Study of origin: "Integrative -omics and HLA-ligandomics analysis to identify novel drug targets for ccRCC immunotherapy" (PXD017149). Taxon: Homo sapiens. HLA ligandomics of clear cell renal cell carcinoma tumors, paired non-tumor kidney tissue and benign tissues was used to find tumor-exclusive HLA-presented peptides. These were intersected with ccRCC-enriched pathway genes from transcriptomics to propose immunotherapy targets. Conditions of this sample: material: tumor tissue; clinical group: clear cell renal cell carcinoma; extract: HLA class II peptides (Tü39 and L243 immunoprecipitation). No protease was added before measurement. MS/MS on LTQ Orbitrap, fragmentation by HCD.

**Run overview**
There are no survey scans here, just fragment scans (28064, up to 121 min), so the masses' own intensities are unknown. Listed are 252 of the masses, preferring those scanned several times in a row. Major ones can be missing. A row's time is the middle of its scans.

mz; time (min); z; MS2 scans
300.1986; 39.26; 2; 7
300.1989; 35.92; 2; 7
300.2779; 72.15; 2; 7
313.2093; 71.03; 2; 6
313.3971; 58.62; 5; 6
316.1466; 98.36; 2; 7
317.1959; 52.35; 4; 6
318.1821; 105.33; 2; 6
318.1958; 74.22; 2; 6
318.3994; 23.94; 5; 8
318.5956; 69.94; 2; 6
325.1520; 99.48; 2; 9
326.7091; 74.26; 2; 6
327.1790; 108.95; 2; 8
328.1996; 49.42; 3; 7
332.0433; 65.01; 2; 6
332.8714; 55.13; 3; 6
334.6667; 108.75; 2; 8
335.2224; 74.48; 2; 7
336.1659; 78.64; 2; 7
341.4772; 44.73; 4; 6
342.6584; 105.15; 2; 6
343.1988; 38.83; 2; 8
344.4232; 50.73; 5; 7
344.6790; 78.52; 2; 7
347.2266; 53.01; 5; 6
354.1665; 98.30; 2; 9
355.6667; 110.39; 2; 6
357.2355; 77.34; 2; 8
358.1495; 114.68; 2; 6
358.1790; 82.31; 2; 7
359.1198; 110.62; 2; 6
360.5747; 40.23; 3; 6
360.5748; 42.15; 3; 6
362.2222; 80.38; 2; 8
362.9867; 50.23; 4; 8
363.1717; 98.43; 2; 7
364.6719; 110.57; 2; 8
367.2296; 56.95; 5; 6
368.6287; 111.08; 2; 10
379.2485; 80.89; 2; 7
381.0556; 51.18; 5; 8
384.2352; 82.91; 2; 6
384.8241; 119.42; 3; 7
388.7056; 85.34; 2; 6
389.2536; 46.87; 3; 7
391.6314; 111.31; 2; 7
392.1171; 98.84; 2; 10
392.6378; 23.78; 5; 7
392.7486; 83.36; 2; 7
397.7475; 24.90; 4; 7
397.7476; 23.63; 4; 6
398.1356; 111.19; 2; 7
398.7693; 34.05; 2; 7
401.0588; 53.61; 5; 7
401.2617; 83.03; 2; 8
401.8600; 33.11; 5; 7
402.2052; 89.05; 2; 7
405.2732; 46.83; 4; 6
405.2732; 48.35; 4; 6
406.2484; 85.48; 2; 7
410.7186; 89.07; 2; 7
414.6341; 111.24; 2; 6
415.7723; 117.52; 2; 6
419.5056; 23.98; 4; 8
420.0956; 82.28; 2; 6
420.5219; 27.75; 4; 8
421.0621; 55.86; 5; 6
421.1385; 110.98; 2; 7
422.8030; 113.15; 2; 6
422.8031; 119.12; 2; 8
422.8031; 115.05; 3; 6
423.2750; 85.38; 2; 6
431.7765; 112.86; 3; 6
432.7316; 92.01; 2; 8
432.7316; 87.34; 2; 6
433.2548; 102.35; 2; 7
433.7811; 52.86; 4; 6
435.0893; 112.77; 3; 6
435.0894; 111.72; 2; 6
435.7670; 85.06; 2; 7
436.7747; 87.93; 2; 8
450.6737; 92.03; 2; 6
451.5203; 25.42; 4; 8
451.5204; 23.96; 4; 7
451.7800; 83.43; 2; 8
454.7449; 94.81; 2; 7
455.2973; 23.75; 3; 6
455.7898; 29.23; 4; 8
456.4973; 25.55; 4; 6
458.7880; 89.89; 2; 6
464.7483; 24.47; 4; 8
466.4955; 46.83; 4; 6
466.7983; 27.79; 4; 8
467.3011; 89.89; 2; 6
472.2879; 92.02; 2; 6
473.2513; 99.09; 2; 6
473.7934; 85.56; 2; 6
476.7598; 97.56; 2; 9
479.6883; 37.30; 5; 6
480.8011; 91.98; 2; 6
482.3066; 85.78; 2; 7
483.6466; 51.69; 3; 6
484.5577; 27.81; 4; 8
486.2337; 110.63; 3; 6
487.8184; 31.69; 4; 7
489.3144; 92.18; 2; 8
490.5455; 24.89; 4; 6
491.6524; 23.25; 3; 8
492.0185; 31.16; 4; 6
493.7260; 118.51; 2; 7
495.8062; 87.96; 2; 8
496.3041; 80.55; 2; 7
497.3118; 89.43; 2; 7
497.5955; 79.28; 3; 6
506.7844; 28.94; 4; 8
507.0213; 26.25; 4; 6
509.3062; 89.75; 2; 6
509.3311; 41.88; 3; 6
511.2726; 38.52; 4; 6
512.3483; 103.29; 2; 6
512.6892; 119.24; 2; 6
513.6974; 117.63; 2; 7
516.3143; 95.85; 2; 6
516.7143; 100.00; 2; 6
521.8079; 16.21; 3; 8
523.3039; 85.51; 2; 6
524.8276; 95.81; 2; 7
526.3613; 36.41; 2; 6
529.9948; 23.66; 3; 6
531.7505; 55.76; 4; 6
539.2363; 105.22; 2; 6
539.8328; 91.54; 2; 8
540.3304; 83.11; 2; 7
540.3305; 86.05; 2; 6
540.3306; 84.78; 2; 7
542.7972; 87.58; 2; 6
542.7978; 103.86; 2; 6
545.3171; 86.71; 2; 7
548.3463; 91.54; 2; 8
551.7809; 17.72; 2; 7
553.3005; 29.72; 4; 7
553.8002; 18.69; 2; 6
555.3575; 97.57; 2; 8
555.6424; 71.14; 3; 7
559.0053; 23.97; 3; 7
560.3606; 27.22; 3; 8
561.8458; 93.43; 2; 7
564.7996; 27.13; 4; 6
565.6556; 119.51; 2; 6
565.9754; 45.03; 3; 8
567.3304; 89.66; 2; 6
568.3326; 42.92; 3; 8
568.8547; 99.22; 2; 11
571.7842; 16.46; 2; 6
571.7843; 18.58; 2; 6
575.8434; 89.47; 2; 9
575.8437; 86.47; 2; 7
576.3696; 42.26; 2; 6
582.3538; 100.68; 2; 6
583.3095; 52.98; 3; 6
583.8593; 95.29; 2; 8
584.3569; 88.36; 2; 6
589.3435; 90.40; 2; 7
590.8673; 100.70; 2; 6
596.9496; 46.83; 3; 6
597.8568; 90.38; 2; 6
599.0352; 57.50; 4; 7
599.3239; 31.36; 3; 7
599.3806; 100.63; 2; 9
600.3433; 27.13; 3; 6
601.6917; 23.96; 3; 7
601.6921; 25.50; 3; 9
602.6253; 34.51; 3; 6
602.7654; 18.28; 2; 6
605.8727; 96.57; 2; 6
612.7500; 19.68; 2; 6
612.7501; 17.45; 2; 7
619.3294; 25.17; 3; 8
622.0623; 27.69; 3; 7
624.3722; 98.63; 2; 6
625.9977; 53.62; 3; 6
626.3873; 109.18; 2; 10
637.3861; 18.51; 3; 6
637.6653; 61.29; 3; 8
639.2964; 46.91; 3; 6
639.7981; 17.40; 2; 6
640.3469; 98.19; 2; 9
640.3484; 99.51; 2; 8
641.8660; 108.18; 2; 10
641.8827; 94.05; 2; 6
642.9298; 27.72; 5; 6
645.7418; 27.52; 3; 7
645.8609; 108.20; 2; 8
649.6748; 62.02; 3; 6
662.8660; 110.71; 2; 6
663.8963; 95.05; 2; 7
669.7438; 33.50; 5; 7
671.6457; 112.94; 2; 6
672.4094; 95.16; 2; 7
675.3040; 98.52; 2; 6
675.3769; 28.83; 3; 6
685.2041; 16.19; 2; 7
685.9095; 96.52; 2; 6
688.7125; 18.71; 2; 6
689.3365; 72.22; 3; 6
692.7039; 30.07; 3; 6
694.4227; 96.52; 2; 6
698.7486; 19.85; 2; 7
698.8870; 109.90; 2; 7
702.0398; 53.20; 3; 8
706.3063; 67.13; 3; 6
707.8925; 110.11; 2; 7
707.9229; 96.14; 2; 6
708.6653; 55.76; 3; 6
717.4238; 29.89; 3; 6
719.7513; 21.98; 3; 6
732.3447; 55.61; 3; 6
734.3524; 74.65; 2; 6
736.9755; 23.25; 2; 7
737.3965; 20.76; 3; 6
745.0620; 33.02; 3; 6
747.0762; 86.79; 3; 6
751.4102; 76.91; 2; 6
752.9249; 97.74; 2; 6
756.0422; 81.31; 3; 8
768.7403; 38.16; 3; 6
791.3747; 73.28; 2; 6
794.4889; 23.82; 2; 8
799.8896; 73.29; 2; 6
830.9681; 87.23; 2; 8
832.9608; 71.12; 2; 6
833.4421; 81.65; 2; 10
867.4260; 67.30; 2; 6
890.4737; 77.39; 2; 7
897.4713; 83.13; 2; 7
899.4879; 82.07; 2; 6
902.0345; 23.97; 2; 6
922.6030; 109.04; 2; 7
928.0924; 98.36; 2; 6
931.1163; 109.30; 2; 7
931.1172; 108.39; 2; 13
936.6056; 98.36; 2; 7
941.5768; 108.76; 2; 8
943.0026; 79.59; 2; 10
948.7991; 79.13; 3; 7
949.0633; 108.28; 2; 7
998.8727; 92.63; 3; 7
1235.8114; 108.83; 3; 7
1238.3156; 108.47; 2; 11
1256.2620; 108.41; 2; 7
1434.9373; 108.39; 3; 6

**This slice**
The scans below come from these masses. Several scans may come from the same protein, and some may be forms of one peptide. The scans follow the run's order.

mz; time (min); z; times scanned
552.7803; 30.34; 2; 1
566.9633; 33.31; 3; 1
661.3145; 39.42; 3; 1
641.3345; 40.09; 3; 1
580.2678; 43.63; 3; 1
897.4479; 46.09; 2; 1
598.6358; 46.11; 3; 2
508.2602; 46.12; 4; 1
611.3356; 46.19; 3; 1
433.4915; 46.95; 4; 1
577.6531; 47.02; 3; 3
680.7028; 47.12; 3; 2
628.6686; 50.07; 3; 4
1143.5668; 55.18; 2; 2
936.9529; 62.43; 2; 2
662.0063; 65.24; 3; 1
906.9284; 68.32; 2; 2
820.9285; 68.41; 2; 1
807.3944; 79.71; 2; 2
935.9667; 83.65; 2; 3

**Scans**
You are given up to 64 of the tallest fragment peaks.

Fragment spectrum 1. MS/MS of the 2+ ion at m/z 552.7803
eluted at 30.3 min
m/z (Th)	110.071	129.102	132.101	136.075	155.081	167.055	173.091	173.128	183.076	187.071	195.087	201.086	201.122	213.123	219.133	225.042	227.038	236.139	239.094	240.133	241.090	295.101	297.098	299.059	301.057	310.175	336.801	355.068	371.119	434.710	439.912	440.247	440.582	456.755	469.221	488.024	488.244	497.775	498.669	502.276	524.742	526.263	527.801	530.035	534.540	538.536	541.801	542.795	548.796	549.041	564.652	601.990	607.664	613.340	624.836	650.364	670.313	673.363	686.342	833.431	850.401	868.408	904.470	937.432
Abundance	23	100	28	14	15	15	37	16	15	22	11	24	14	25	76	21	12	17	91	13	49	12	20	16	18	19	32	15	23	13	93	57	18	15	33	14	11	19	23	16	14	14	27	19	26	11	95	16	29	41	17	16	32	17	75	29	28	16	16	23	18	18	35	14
Candidate peptides:
- EAAGKSSGPTSL, fairly high, 90%
Identified fragments:
- 132.101: y1+
- 219.133: y2+
- 833.431: y9+
- 904.470: y10+
- 201.086: b2+
- 201.122: y2-H2O+
- 183.076: b2-H2O+
- 526.263: b6-H2O+
- 670.313: b8-H2O+
- 868.408: b10-H2O+
- 434.710: b10-H2O++
- 173.091: a2+

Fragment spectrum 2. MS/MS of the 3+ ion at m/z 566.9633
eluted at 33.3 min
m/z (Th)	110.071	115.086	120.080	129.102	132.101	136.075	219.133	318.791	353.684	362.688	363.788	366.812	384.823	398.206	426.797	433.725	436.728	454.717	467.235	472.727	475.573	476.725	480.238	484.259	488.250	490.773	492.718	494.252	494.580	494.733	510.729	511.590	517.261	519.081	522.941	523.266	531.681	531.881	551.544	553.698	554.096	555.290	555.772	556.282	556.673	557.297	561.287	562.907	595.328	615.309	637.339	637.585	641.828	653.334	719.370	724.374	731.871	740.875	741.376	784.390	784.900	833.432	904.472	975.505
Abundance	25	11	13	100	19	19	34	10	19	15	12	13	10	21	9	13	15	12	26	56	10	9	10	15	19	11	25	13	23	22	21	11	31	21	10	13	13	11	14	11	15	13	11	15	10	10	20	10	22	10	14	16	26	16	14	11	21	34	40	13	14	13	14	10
Relative to scan 1, the neutral mass is about 594.32 Da heavier. The peaks in common include that scan's y1+, y2+, y9+ and y10+.
Candidate peptides:
- (-17.03)-QRGAAKEAAGKSSGPTSL, high, 99%
Identified fragments:
- 132.101: y1+
- 219.133: y2+
- 561.287: y6+
- 833.432: y9+
- 904.472: y10+
- 975.505: y11+
- 467.235: b5+
- 595.328: b6+
- 724.374: b7+
- 362.688: b7++
- 398.206: b8++
- 433.725: b9++
- 641.828: b14++
- 740.875: b16++
- 784.390: b17++
- 353.684: b7-H2O++
- 731.871: b16-H2O++
- 741.376: b16++ 13C

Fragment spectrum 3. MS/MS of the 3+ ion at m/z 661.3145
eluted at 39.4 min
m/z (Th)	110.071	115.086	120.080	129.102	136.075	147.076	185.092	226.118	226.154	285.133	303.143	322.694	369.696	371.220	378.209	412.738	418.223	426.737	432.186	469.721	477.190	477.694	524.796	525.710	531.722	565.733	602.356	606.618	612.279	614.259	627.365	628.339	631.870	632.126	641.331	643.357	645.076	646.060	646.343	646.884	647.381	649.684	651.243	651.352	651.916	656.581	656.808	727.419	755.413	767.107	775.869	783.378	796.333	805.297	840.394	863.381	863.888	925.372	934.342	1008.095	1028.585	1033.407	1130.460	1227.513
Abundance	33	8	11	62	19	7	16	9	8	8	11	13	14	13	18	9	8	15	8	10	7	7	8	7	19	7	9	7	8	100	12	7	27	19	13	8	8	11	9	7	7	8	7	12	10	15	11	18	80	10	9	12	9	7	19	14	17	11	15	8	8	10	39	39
Candidate peptides:
- SRAKSPQPPVEEEDEHF, high, 99%
Identified fragments:
- 303.143: y2+
- 432.186: y3+
- 805.297: y6+
- 934.342: y7+
- 1033.407: y8+
- 1130.460: y9+
- 565.733: y9++
- 1227.513: y10+
- 614.259: y10++
- 755.413: b7+
- 378.209: b7++
- 426.737: b8++
- 524.796: b10++
- 775.869: b14++
- 840.394: b15++
- 285.133: y2-H2O+
- 369.696: b7-NH3++
- 418.223: b8-NH3++
- 727.419: a7+
- 185.092: internal SP
- 226.118: internal PQ
- 110.071: Imm-H
- 120.080: Imm-F

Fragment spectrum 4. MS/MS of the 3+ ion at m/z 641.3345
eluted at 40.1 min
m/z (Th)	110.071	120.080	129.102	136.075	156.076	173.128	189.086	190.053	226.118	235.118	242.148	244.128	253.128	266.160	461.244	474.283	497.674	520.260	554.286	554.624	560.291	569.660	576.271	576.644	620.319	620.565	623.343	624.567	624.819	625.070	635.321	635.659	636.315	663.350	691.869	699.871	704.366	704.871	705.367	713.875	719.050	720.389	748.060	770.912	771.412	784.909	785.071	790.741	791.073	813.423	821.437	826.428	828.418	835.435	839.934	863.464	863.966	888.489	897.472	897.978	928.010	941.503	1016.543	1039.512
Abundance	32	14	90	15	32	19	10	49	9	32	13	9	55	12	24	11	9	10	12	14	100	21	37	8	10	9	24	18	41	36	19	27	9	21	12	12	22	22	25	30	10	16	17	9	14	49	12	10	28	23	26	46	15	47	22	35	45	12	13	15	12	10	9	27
Candidate peptides:
- KDPANRRYEVPLETPH, fairly high, 90%
Identified fragments:
- 156.076: y1+
- 253.128: y2+
- 839.934: y14++
- 560.291: y14+++
- 244.128: b2+
- 720.389: b12++
- 784.909: b13++
- 835.435: b14++
- 235.118: y2-H2O+
- 226.118: b2-H2O+
- 821.437: b7-NH3+
- 826.428: b14-H2O++
- 635.659: precursor-NH3+++
- 110.071: Imm-H
- 136.075: Imm-Y

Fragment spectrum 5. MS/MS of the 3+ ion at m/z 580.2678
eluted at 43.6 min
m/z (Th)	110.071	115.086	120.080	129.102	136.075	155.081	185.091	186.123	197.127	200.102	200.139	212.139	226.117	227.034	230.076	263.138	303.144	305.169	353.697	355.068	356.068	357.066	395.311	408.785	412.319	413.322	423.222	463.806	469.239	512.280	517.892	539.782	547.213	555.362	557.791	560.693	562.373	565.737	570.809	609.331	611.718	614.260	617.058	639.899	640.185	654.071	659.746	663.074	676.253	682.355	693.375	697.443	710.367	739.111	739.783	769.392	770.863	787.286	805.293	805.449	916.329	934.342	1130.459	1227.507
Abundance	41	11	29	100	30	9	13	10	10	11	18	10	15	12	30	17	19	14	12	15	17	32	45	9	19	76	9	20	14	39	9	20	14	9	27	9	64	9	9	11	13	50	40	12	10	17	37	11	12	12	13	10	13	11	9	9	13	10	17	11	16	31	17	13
Against scan 3, the neutral mass is about 243.14 Da lighter. Recurring here: that scan's y2+, y6+, y7+, y9+, y9++, y10+ and y10++. Shifted by that mass, divided by the ion's charge: that scan's b7+ to 512.280 (b5+ here), b8++ to 305.169 (b6++ here).
Candidate peptides:
- AKSPQPPVEEEDEHF, high, 99%
Identified fragments:
- 303.144: y2+
- 547.213: y4+
- 676.253: y5+
- 805.293: y6+
- 934.342: y7+
- 1130.459: y9+
- 565.737: y9++
- 1227.507: y10+
- 614.260: y10++
- 200.139: b2+
- 512.280: b5+
- 609.331: b6+
- 305.169: b6++
- 353.697: b7++
- 805.449: b8+
- 787.286: y6-H2O+
- 916.329: y7-H2O+
- 423.222: internal PPVE
- 110.071: Imm-H
- 120.080: Imm-F

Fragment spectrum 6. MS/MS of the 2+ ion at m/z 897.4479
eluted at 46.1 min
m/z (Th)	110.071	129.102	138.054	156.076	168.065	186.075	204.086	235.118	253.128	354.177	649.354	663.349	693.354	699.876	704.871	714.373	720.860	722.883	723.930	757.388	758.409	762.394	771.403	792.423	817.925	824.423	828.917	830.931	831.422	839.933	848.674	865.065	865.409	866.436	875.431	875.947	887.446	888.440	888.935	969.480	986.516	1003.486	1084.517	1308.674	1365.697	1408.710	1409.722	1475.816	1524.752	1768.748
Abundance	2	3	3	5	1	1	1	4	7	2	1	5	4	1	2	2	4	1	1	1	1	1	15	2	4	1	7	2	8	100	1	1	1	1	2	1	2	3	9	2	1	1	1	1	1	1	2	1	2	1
Against scan 4, the neutral mass is about 128.10 Da lighter. Shared peaks include that scan's y1+, y2+ and y14++. Shifted by that mass, divided by the ion's charge: scan 4's b13++ to 720.860 (b12++ here).
Candidate peptides:
- DPANRRYEVPLETPH, high, 99%
Identified fragments:
- 156.076: y1+
- 253.128: y2+
- 354.177: y3+
- 693.354: y6+
- 792.423: y7+
- 1084.517: y9+
- 839.933: y14++
- 720.860: b12++
- 235.118: y2-H2O+
- 830.931: y14-H2O++
- 831.422: y14-NH3++
- 1524.752: b13-NH3+
- 888.440: precursor-H2O++
- 888.935: precursor-NH3++
- 110.071: Imm-H

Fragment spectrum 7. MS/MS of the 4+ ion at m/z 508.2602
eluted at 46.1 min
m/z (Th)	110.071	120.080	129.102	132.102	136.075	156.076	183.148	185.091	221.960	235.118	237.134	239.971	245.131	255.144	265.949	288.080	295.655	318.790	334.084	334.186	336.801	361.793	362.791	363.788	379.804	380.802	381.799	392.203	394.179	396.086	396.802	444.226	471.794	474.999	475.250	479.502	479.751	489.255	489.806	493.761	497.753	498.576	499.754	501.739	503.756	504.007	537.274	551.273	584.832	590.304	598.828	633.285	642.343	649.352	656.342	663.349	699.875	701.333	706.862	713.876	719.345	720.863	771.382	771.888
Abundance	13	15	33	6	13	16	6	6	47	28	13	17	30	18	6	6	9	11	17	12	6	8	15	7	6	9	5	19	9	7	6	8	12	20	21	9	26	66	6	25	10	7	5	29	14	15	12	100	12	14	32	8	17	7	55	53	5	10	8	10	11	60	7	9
Relative to scan 6, this peptide measures about 236.13 Da heavier. Recurring here: that scan's b12++ and y1+. Moved by the same mass: that scan's y2+ to 489.255 (y4+ here), y3+ to 590.304 (y5+ here).
Candidate peptides:
- DPANRRYEVPLETPHVH, high, 99%
Identified fragments:
- 156.076: y1+
- 255.144: y2+
- 392.203: y3+
- 489.255: y4+
- 245.131: y4++
- 590.304: y5+
- 295.655: y5++
- 719.345: y6+
- 479.502: y16++++
- 501.739: b8++
- 551.273: b9++
- 656.342: b11++
- 720.863: b12++
- 771.382: b13++
- 237.134: y2-H2O+
- 701.333: y6-H2O+
- 185.091: a2+
- 503.756: precursor-H2O++++
- 504.007: precursor-NH3++++
- 235.118: internal PH
- 334.186: internal PHV
- 110.071: Imm-H
- 136.075: Imm-Y
- 771.888: b13++ 13C

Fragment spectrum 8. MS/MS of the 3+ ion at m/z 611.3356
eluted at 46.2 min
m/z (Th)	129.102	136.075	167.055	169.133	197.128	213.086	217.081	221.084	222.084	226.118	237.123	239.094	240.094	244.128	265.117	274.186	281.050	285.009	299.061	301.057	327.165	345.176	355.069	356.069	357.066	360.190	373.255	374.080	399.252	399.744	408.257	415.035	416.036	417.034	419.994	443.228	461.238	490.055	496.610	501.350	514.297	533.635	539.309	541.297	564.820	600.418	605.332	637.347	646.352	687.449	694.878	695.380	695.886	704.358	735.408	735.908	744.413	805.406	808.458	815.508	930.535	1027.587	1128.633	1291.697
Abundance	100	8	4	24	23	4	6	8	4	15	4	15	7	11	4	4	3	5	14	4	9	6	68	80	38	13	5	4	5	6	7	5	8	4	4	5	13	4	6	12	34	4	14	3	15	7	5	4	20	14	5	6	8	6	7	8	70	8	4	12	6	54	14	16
Candidate peptides:
- TDKPVYTPDQSVKVRV, high, 99%
Identified fragments:
- 274.186: y2+
- 373.255: y3+
- 501.350: y4+
- 600.418: y5+
- 687.449: y6+
- 815.508: y7+
- 408.257: y7++
- 930.535: y8+
- 1027.587: y9+
- 514.297: y9++
- 1128.633: y10+
- 564.820: y10++
- 1291.697: y11+
- 646.352: y11++
- 695.886: y12++
- 744.413: y13++
- 496.610: y13+++
- 808.458: y14++
- 539.309: y14+++
- 217.081: b2+
- 345.176: b3+
- 541.297: b5+
- 704.358: b6+
- 805.406: b7+
- 399.252: y7-H2O++
- 399.744: y7-NH3++
- 637.347: y11-H2O++
- 735.408: y13-H2O++
- 327.165: b3-H2O+
- 605.332: precursor-H2O+++
- 169.133: internal PV-CO
- 197.128: internal PV
- 213.086: internal PD
- 237.123: internal YT-CO
- 244.128: internal DK
- 265.117: internal YT
- 360.190: internal PVY
- 461.238: internal PVYT
- 136.075: Imm-Y
- 735.908: y13-H2O++ 13C

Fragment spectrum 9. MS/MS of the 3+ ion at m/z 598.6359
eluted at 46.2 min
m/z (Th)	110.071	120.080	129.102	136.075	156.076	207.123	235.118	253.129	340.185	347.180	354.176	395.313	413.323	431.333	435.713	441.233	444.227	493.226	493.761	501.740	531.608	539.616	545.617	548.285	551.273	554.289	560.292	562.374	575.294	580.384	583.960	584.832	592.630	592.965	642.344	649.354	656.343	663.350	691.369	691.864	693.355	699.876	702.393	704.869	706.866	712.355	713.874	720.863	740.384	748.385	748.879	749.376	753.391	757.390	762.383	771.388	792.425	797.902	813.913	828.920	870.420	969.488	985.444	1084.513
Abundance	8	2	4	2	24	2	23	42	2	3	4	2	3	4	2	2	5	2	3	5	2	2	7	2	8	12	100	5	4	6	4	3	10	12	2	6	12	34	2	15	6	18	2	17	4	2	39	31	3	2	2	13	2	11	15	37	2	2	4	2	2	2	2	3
The same neutral mass as scan 6, at another charge and at about the same time. The peaks in common include scan 6's b12++, y1+, y2+, y3+, y6+ and y7+.
Candidate peptides:
- DPANRRYEVPLETPH, high, 99%
Identified fragments:
- 156.076: y1+
- 253.129: y2+
- 354.176: y3+
- 693.355: y6+
- 347.180: y6++
- 792.425: y7+
- 560.292: y14+++
- 501.740: b8++
- 551.273: b9++
- 656.343: b11++
- 720.863: b12++
- 771.388: b13++
- 235.118: y2-H2O+
- 985.444: b8-NH3+
- 493.226: b8-NH3++
- 712.355: b12-NH3++
- 762.383: b13-H2O++
- 592.630: precursor-H2O+++
- 592.965: precursor-NH3+++
- 340.185: internal PLE
- 441.233: internal PLET
- 548.285: internal RYEV
- 110.071: Imm-H
- 136.075: Imm-Y

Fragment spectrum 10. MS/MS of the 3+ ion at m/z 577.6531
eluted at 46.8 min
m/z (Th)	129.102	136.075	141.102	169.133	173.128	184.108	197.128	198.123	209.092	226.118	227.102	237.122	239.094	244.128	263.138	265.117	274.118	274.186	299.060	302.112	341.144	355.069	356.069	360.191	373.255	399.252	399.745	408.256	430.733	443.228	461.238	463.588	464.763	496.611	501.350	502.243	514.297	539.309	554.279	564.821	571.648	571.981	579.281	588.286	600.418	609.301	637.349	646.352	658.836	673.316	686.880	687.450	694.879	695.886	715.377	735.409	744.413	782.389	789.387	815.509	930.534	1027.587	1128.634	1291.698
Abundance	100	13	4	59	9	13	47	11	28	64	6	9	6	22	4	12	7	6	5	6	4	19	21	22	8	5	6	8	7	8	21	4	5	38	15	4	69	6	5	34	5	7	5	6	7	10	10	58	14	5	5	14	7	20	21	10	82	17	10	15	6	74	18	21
Relative to scan 8, this peptide measures about 101.05 Da lighter. Shared peaks include scan 8's y10+, y10++, y11+, y11++, y12++, y13++, y13+++ and y14+++. Shifted by that mass: scan 8's b3+ to 244.128 (b2+ here).
Candidate peptides:
- DKPVYTPDQSVKVRV, high, 99%
Identified fragments:
- 274.186: y2+
- 373.255: y3+
- 501.350: y4+
- 600.418: y5+
- 687.450: y6+
- 815.509: y7+
- 408.256: y7++
- 930.534: y8+
- 1027.587: y9+
- 514.297: y9++
- 1128.634: y10+
- 564.821: y10++
- 1291.698: y11+
- 646.352: y11++
- 695.886: y12++
- 744.413: y13++
- 496.611: y13+++
- 539.309: y14+++
- 244.128: b2+
- 399.252: y7-H2O++
- 399.745: y7-NH3++
- 637.349: y11-H2O++
- 686.880: y12-H2O++
- 735.409: y13-H2O++
- 226.118: b2-H2O+
- 227.102: b2-NH3+
- 571.648: precursor-H2O+++
- 571.981: precursor-NH3+++
- 169.133: internal PV-CO
- 197.128: internal PV
- 237.122: internal YT-CO
- 263.138: internal VY
- 265.117: internal YT
- 341.144: internal PDQ
- 360.191: internal PVY
- 461.238: internal PVYT
- 673.316: internal PVYTPD
- 136.075: Imm-Y

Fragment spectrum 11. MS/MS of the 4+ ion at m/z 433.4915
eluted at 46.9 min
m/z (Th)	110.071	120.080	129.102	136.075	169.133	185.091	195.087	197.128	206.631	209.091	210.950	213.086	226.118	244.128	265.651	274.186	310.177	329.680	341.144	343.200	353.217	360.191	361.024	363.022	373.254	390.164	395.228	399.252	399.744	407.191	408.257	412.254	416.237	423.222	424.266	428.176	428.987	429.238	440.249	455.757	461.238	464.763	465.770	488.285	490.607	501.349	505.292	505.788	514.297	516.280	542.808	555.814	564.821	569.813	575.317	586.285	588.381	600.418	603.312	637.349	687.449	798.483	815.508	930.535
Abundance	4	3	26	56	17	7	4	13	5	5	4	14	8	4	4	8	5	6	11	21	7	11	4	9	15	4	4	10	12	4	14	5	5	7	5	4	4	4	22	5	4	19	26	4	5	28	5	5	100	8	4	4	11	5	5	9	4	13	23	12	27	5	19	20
The same neutral mass as scan 10, at another charge and at about the same time. Shared peaks include scan 10's y4+, y5+, y6+, y7+, y7++, y8+, y9++ and y10++.
Candidate peptides:
- DKPVYTPDQSVKVRV, high, 98%
Identified fragments:
- 274.186: y2+
- 373.254: y3+
- 501.349: y4+
- 600.418: y5+
- 687.449: y6+
- 815.508: y7+
- 408.257: y7++
- 930.535: y8+
- 465.770: y8++
- 514.297: y9++
- 343.200: y9+++
- 564.821: y10++
- 244.128: b2+
- 440.249: b4+
- 603.312: b5+
- 798.483: y7-NH3+
- 399.252: y7-H2O++
- 399.744: y7-NH3++
- 505.292: y9-H2O++
- 505.788: y9-NH3++
- 555.814: y10-H2O++
- 637.349: y11-H2O++
- 226.118: b2-H2O+
- 423.222: b4-NH3+
- 586.285: b5-NH3+
- 412.254: a4+
- 575.317: a5+
- 428.987: precursor-H2O++++
- 429.238: precursor-NH3++++
- 169.133: internal PV-CO
- 185.091: internal PD-CO
- 197.128: internal PV
- 213.086: internal PD
- 341.144: internal PDQ
- 360.191: internal PVY
- 428.176: internal PDQS
- 461.238: internal PVYT
- 488.285: internal KPVY
- 136.075: Imm-Y

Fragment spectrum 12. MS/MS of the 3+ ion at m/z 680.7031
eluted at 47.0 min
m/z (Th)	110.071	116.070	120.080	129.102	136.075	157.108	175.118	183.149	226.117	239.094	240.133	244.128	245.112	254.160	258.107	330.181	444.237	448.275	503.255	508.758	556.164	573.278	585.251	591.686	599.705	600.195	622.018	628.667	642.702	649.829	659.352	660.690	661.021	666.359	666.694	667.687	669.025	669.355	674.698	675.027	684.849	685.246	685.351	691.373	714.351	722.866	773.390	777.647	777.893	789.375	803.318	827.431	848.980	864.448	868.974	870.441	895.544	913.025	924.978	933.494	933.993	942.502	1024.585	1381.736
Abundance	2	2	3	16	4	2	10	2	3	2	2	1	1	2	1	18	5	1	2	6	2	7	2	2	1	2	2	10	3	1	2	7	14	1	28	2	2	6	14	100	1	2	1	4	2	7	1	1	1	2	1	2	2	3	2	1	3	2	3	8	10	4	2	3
Candidate peptides:
- RRIQLVEEELDRAQER, high, 99%
Identified fragments:
- 175.118: y1+
- 503.255: y4+
- 659.352: y5+
- 330.181: y5++
- 444.237: y7++
- 508.758: y8++
- 573.278: y9++
- 864.448: y14++
- 942.502: y15++
- 628.667: y15+++
- 157.108: b2++
- 895.544: b7+
- 448.275: b7++
- 1024.585: b8+
- 1381.736: b11+
- 691.373: b11++
- 868.974: b14++
- 933.494: b15++
- 870.441: y7-NH3+
- 924.978: b15-NH3++
- 674.698: precursor-H2O+++
- 675.027: precursor-NH3+++
- 258.107: internal QE
- 933.993: b15++ 13C

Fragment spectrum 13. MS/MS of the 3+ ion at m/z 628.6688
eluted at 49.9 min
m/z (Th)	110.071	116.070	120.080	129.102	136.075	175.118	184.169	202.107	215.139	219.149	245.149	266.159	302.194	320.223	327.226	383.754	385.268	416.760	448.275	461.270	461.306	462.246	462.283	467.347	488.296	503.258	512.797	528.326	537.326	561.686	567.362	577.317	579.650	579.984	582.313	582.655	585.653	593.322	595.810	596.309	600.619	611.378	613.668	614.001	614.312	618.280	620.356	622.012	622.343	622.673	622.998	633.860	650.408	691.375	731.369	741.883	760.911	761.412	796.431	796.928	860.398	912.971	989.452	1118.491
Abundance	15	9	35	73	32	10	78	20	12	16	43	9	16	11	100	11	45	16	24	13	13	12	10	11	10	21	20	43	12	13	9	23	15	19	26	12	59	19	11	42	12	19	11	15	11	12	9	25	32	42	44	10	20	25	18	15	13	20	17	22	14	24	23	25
Relative to scan 12, the neutral mass is about 156.10 Da lighter. Recurring here: scan 12's b7++ and b11++. Moved by the same mass: that scan's y5+ to 503.258 (y4+ here).
Candidate peptides:
- RRIQLVEEELDRAQE, fairly high, 90%
Identified fragments:
- 503.258: y4+
- 618.280: y5+
- 731.369: y6+
- 989.452: y8+
- 1118.491: y9+
- 383.754: b6++
- 448.275: b7++
- 512.797: b8++
- 577.317: b9++
- 633.860: b10++
- 691.375: b11++
- 537.326: b4-NH3+
- 650.408: b5-NH3+
- 760.911: b12-NH3++
- 796.431: b13-NH3++
- 622.998: precursor-NH3+++
- 761.412: b12-NH3++ 13C
- 796.928: b13-NH3++ 13C

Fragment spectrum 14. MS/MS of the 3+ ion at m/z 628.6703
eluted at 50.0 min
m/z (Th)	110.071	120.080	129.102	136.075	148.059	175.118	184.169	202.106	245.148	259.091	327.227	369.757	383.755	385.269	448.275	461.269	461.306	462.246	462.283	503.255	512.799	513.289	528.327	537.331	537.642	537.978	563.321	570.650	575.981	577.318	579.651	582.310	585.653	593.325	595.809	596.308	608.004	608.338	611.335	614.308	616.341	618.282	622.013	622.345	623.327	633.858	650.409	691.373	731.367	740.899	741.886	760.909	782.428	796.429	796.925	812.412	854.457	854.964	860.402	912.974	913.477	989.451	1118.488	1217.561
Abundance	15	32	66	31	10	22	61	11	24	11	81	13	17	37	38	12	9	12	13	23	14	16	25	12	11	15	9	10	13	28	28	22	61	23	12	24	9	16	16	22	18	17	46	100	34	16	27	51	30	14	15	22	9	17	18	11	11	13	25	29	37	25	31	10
Same precursor as scan 13 and at about the same time. Recurring here: that scan's b9++, b10++, b11++, y4+, y5+, y6+, y8+ and y9+.
Candidate peptides:
- RRIQLVEEELDRAQE, high, 99%
Identified fragments:
- 148.059: y1+
- 503.255: y4+
- 618.282: y5+
- 731.367: y6+
- 860.402: y7+
- 989.451: y8+
- 1118.488: y9+
- 1217.561: y10+
- 383.755: b6++
- 448.275: b7++
- 512.799: b8++
- 577.318: b9++
- 633.858: b10++
- 691.373: b11++
- 259.091: y2-NH3+
- 650.409: b5-NH3+
- 760.909: b12-NH3++
- 796.429: b13-NH3++
- 796.925: b13-NH3++ 13C

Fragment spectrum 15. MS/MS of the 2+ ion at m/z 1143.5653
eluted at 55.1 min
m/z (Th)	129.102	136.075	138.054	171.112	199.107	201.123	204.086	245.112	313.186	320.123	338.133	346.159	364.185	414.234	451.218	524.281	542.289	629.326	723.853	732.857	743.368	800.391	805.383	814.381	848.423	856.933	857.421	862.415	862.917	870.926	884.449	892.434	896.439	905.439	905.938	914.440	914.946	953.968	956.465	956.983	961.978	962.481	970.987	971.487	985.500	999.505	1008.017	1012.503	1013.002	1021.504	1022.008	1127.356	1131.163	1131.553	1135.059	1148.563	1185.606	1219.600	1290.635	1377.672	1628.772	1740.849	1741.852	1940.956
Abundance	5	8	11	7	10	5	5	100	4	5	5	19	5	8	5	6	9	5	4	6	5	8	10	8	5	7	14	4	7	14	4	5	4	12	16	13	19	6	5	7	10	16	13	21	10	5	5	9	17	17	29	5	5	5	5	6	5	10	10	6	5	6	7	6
Candidate peptides:
- TPSKQSNNKYAASSYLSLTPE, high, 99%
Identified fragments:
- 245.112: y2+
- 346.159: y3+
- 199.107: b2+
- 414.234: b4+
- 542.289: b5+
- 629.326: b6+
- 743.368: b7+
- 857.421: b8+
- 985.500: b9+
- 1148.563: b10+
- 1219.600: b11+
- 1290.635: b12+
- 1377.672: b13+
- 732.857: b14++
- 814.381: b15++
- 1740.849: b16+
- 870.926: b16++
- 914.440: b17++
- 1940.956: b18+
- 970.987: b18++
- 1021.504: b19++
- 524.281: b5-H2O+
- 1131.553: b10-NH3+
- 723.853: b14-H2O++
- 805.383: b15-H2O++
- 862.415: b16-NH3++
- 905.439: b17-H2O++
- 905.938: b17-NH3++
- 961.978: b18-H2O++
- 962.481: b18-NH3++
- 1012.503: b19-H2O++
- 1013.002: b19-NH3++
- 171.112: a2+
- 1135.059: precursor-NH3++
- 201.123: internal LS
- 313.186: internal PSK
- 320.123: internal SSY-H2O
- 338.133: internal SSY
- 364.185: internal SYL
- 451.218: internal SSYL
- 136.075: Imm-Y
- 862.917: b16-NH3++ 13C
- 914.946: b17++ 13C
- 971.487: b18++ 13C
- 1022.008: b19++ 13C
- 1741.852: b16+ 13C

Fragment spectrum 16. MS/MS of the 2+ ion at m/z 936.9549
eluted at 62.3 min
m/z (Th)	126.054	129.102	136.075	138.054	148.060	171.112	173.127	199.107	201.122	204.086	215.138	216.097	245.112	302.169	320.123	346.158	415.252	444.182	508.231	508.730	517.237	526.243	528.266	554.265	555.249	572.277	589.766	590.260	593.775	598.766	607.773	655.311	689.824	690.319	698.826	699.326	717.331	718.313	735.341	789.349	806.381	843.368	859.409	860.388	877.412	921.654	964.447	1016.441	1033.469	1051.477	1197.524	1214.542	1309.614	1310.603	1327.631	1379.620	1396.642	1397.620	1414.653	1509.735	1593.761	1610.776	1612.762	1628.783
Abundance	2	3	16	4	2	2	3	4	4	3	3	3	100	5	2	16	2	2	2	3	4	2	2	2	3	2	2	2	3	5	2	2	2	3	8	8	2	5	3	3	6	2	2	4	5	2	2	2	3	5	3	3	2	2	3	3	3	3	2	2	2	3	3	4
Relative to scan 15, the neutral mass is about 413.22 Da lighter. Shared peaks include that scan's y2+ and y3+. Shifted by that mass: that scan's b9+ to 572.277 (b5+ here), b10+ to 735.341 (b6+ here), b11+ to 806.381 (b7+ here), b12+ to 877.412 (b8+ here), b13+ to 964.447 (b9+ here).
Candidate peptides:
- QSNNKYAASSYLSLTPE, high, 99%
Identified fragments:
- 148.060: y1+
- 245.112: y2+
- 346.158: y3+
- 216.097: b2+
- 444.182: b4+
- 572.277: b5+
- 735.341: b6+
- 806.381: b7+
- 877.412: b8+
- 964.447: b9+
- 1051.477: b10+
- 526.243: b10++
- 1214.542: b11+
- 607.773: b11++
- 1327.631: b12+
- 1414.653: b13+
- 1628.783: b15+
- 528.266: y5-H2O+
- 554.265: b5-H2O+
- 555.249: b5-NH3+
- 717.331: b6-H2O+
- 718.313: b6-NH3+
- 789.349: b7-NH3+
- 859.409: b8-H2O+
- 860.388: b8-NH3+
- 1033.469: b10-H2O+
- 517.237: b10-H2O++
- 1197.524: b11-NH3+
- 598.766: b11-H2O++
- 1309.614: b12-H2O+
- 1310.603: b12-NH3+
- 655.311: b12-H2O++
- 1396.642: b13-H2O+
- 1397.620: b13-NH3+
- 698.826: b13-H2O++
- 1509.735: b14-H2O+
- 1610.776: b15-H2O+
- 171.112: internal TP-CO
- 173.127: internal LS-CO
- 199.107: internal TP
- 201.122: internal LS
- 215.138: internal LT
- 302.169: internal SLT
- 415.252: internal LSLT
- 136.075: Imm-Y
- 699.326: b13-H2O++ 13C

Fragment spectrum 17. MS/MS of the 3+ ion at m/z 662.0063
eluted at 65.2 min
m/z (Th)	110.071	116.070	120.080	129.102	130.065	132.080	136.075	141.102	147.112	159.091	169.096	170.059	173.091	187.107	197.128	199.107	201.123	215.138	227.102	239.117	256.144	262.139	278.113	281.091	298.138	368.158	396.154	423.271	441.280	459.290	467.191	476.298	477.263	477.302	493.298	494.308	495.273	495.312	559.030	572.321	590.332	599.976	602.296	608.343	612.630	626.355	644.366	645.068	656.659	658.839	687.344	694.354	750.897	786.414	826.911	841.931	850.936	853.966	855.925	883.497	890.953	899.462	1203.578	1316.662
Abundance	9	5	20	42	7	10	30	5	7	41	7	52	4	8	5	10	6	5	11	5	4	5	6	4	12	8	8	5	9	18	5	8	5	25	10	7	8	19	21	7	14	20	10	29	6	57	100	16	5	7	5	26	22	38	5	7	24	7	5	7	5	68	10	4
Candidate peptides:
- WPEALAISQRWQQQDK, high, 99%
Identified fragments:
- 147.112: y1+
- 262.139: y2+
- 1203.578: y9+
- 602.296: y9++
- 1316.662: y10+
- 658.839: y10++
- 694.354: y11++
- 750.897: y12++
- 786.414: y13++
- 850.936: y14++
- 899.462: y15++
- 599.976: y15+++
- 129.102: y1-H2O+
- 841.931: y14-H2O++
- 890.953: y15-NH3++
- 256.144: a2+
- 298.138: internal PEA
- 159.091: Imm-W

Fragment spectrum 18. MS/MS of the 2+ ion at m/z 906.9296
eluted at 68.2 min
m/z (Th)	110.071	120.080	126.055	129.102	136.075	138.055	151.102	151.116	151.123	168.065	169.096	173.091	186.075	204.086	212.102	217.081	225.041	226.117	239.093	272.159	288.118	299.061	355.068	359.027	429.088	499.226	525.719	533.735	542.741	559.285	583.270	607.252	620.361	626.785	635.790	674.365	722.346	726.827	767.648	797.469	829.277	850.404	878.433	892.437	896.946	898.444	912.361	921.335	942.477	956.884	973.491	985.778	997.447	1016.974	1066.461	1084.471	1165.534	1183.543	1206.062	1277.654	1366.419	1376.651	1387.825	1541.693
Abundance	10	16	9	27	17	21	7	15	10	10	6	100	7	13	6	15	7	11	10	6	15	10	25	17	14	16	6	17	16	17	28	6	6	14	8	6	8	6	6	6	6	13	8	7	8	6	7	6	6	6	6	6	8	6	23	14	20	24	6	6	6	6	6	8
Candidate peptides:
- FPQSVYQM(+15.99)SVSEAAVPG, high, 99%
Identified fragments:
- 173.091: y2+
- 272.159: y3+
- 559.285: b5+
- 722.346: b6+
- 850.404: b7+
- 997.447: b8+
- 1084.471: b9+
- 1183.543: b10+
- 1541.693: b14+
- 1066.461: b9-H2O+
- 1165.534: b10-H2O+
- 288.118: internal SEA
- 120.080: Imm-F
- 136.075: Imm-Y

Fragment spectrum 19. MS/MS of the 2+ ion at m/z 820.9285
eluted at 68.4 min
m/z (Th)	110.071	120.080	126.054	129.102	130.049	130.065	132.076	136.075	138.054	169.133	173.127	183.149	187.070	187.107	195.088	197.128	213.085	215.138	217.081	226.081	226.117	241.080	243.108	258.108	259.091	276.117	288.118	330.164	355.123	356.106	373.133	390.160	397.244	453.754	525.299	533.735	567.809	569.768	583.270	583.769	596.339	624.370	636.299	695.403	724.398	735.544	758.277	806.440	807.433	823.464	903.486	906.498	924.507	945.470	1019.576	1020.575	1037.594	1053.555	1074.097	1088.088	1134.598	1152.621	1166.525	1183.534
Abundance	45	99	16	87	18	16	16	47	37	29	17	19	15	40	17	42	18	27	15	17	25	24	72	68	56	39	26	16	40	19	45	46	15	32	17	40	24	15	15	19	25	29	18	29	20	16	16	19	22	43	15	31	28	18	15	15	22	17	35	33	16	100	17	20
Candidate peptides:
- VPVTLNAQTIDVNQE, high, 99%
Identified fragments:
- 276.117: y2+
- 390.160: y3+
- 197.128: b2+
- 397.244: b4+
- 624.370: b6+
- 695.403: b7+
- 823.464: b8+
- 924.507: b9+
- 1037.594: b10+
- 1152.621: b11+
- 130.049: y1-H2O+
- 258.108: y2-H2O+
- 259.091: y2-NH3+
- 373.133: y3-NH3+
- 806.440: b8-NH3+
- 906.498: b9-H2O+
- 1019.576: b10-H2O+
- 1020.575: b10-NH3+
- 169.133: a2+
- 330.164: internal TID
- 525.299: internal PVTLN
- 596.339: internal PVTLNA

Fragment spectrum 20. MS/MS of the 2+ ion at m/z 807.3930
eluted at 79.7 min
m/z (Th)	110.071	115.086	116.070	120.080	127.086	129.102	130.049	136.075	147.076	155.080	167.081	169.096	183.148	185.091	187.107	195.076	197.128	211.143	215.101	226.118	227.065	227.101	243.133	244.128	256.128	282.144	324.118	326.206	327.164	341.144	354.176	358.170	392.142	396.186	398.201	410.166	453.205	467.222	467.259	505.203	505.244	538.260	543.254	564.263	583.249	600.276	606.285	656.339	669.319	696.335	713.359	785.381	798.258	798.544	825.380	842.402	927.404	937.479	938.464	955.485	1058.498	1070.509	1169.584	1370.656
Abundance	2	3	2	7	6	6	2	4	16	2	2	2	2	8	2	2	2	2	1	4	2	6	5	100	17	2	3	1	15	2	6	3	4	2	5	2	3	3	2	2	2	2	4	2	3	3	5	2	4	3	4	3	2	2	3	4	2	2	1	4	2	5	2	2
Candidate peptides:
- GPPSNFLEIDVSNPQ, high, 99%
Identified fragments:
- 147.076: y1+
- 244.128: y2+
- 358.170: y3+
- 155.080: b2+
- 453.205: b5+
- 600.276: b6+
- 713.359: b7+
- 842.402: b8+
- 955.485: b9+
- 1070.509: b10+
- 1169.584: b11+
- 1370.656: b13+
- 130.049: y1-NH3+
- 226.118: y2-H2O+
- 227.101: y2-NH3+
- 341.144: y3-NH3+
- 583.249: b6-NH3+
- 696.335: b7-NH3+
- 825.380: b8-NH3+
- 937.479: b9-H2O+
- 938.464: b9-NH3+
- 127.086: a2+
- 167.081: internal PS-H2O
- 169.096: internal VS-H2O
- 185.091: internal PS
- 187.107: internal VS
- 215.101: internal DV
- 243.133: internal LE
- 282.144: internal PPS
- 396.186: internal PPSN
- 398.201: internal VSNP
- 543.254: internal PPSNF
- 656.339: internal PPSNFL
- 120.080: Imm-F

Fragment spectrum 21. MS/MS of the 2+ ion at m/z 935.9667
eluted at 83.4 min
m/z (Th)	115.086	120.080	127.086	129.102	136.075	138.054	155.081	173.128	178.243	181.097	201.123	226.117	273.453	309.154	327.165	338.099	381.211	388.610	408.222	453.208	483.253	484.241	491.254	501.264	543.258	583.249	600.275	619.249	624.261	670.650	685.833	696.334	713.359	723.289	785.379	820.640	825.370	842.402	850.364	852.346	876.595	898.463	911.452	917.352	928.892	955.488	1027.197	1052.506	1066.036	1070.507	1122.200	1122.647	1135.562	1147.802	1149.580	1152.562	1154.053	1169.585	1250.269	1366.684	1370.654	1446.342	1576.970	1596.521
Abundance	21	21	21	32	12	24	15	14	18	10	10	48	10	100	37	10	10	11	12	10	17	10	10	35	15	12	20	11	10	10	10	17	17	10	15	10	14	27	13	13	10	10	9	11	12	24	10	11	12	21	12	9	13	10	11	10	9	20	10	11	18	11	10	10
Compared with scan 20, the neutral mass is about 257.15 Da heavier. The peaks in common include that scan's b5+, b6+, b7+, b8+, b9+, b10+, b11+ and b13+. Shifted by that mass: scan 20's y2+ to 501.264 (y5+ here).
Candidate peptides:
- GPPSNFLEIDVSNPQTVG, high, 99%
Identified fragments:
- 501.264: y5+
- 155.081: b2+
- 453.208: b5+
- 600.275: b6+
- 713.359: b7+
- 842.402: b8+
- 955.488: b9+
- 1070.507: b10+
- 1169.585: b11+
- 1370.654: b13+
- 483.253: y5-H2O+
- 484.241: y5-NH3+
- 583.249: b6-NH3+
- 696.334: b7-NH3+
- 825.370: b8-NH3+
- 1052.506: b10-H2O+
- 1152.562: b11-NH3+
- 127.086: a2+
- 309.154: internal PQT-H2O
- 327.165: internal PQT
- 543.258: internal PPSNF
- 120.080: Imm-F

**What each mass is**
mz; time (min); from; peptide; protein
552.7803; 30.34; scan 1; EAAGKSSGPTSL; HNRNPU
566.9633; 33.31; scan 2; (-17.03)-QRGAAKEAAGKSSGPTSL; HNRNPU
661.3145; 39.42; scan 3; SRAKSPQPPVEEEDEHF; HNRNPU
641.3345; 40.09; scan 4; KDPANRRYEVPLETPH; GAA
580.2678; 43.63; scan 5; AKSPQPPVEEEDEHF; HNRNPU
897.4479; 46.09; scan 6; DPANRRYEVPLETPH; GAA
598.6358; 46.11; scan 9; DPANRRYEVPLETPH; GAA
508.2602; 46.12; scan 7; DPANRRYEVPLETPHVH; GAA
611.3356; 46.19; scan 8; TDKPVYTPDQSVKVRV; C5
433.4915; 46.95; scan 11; DKPVYTPDQSVKVRV; C5
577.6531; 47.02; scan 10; DKPVYTPDQSVKVRV; C5
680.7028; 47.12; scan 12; RRIQLVEEELDRAQER; TPM2 (or a close relative)
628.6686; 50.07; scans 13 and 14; RRIQLVEEELDRAQE; TPM2 (or a close relative)
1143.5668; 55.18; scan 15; TPSKQSNNKYAASSYLSLTPE; IGLC2 (or a close relative)
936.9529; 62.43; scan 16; QSNNKYAASSYLSLTPE; IGLC2 (or a close relative)
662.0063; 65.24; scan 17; WPEALAISQRWQQQDK; FCGRT
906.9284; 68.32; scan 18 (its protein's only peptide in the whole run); FPQSVYQM(+15.99)SVSEAAVPG; CDH11 (rests on one peptide)
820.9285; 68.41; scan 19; VPVTLNAQTIDVNQE; C5
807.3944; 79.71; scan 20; GPPSNFLEIDVSNPQ; SNX3
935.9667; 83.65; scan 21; GPPSNFLEIDVSNPQTVG; SNX3

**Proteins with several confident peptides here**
- Scans 1, 2, 3 and 5: 4 peptides of Heterogeneous nuclear ribonucleoprotein U (HNRNPU, Q00839). These scans cover residues 176-193 and 267-283 of its 825 residues.
- Scans 4, 6, 7 and 9: 3 peptides of Lysosomal alpha-glucosidase (GAA, P10253). These scans cover residues 184-201 of its 952 residues.
- Scans 8, 10, 11 and 19: 3 peptides of Complement C5 (C5, P01031). These scans cover residues 130-145 and 386-400 of its 1676 residues.
- Scans 12, 13 and 14: 2 peptides of Tropomyosin beta chain (TPM2, P07951). These scans cover residues 90-105 of its 284 residues. Each could also come from a close relative.
- Scans 15 and 16: 2 peptides of Immunoglobulin lambda constant 2 (IGLC2, P0DOY2). These scans cover residues 57-77 of its 106 residues. Each could also come from a close relative.
- Scans 20 and 21: 2 peptides of Sorting nexin-3 (SNX3, O60493). These scans cover residues 23-40 of its 162 residues.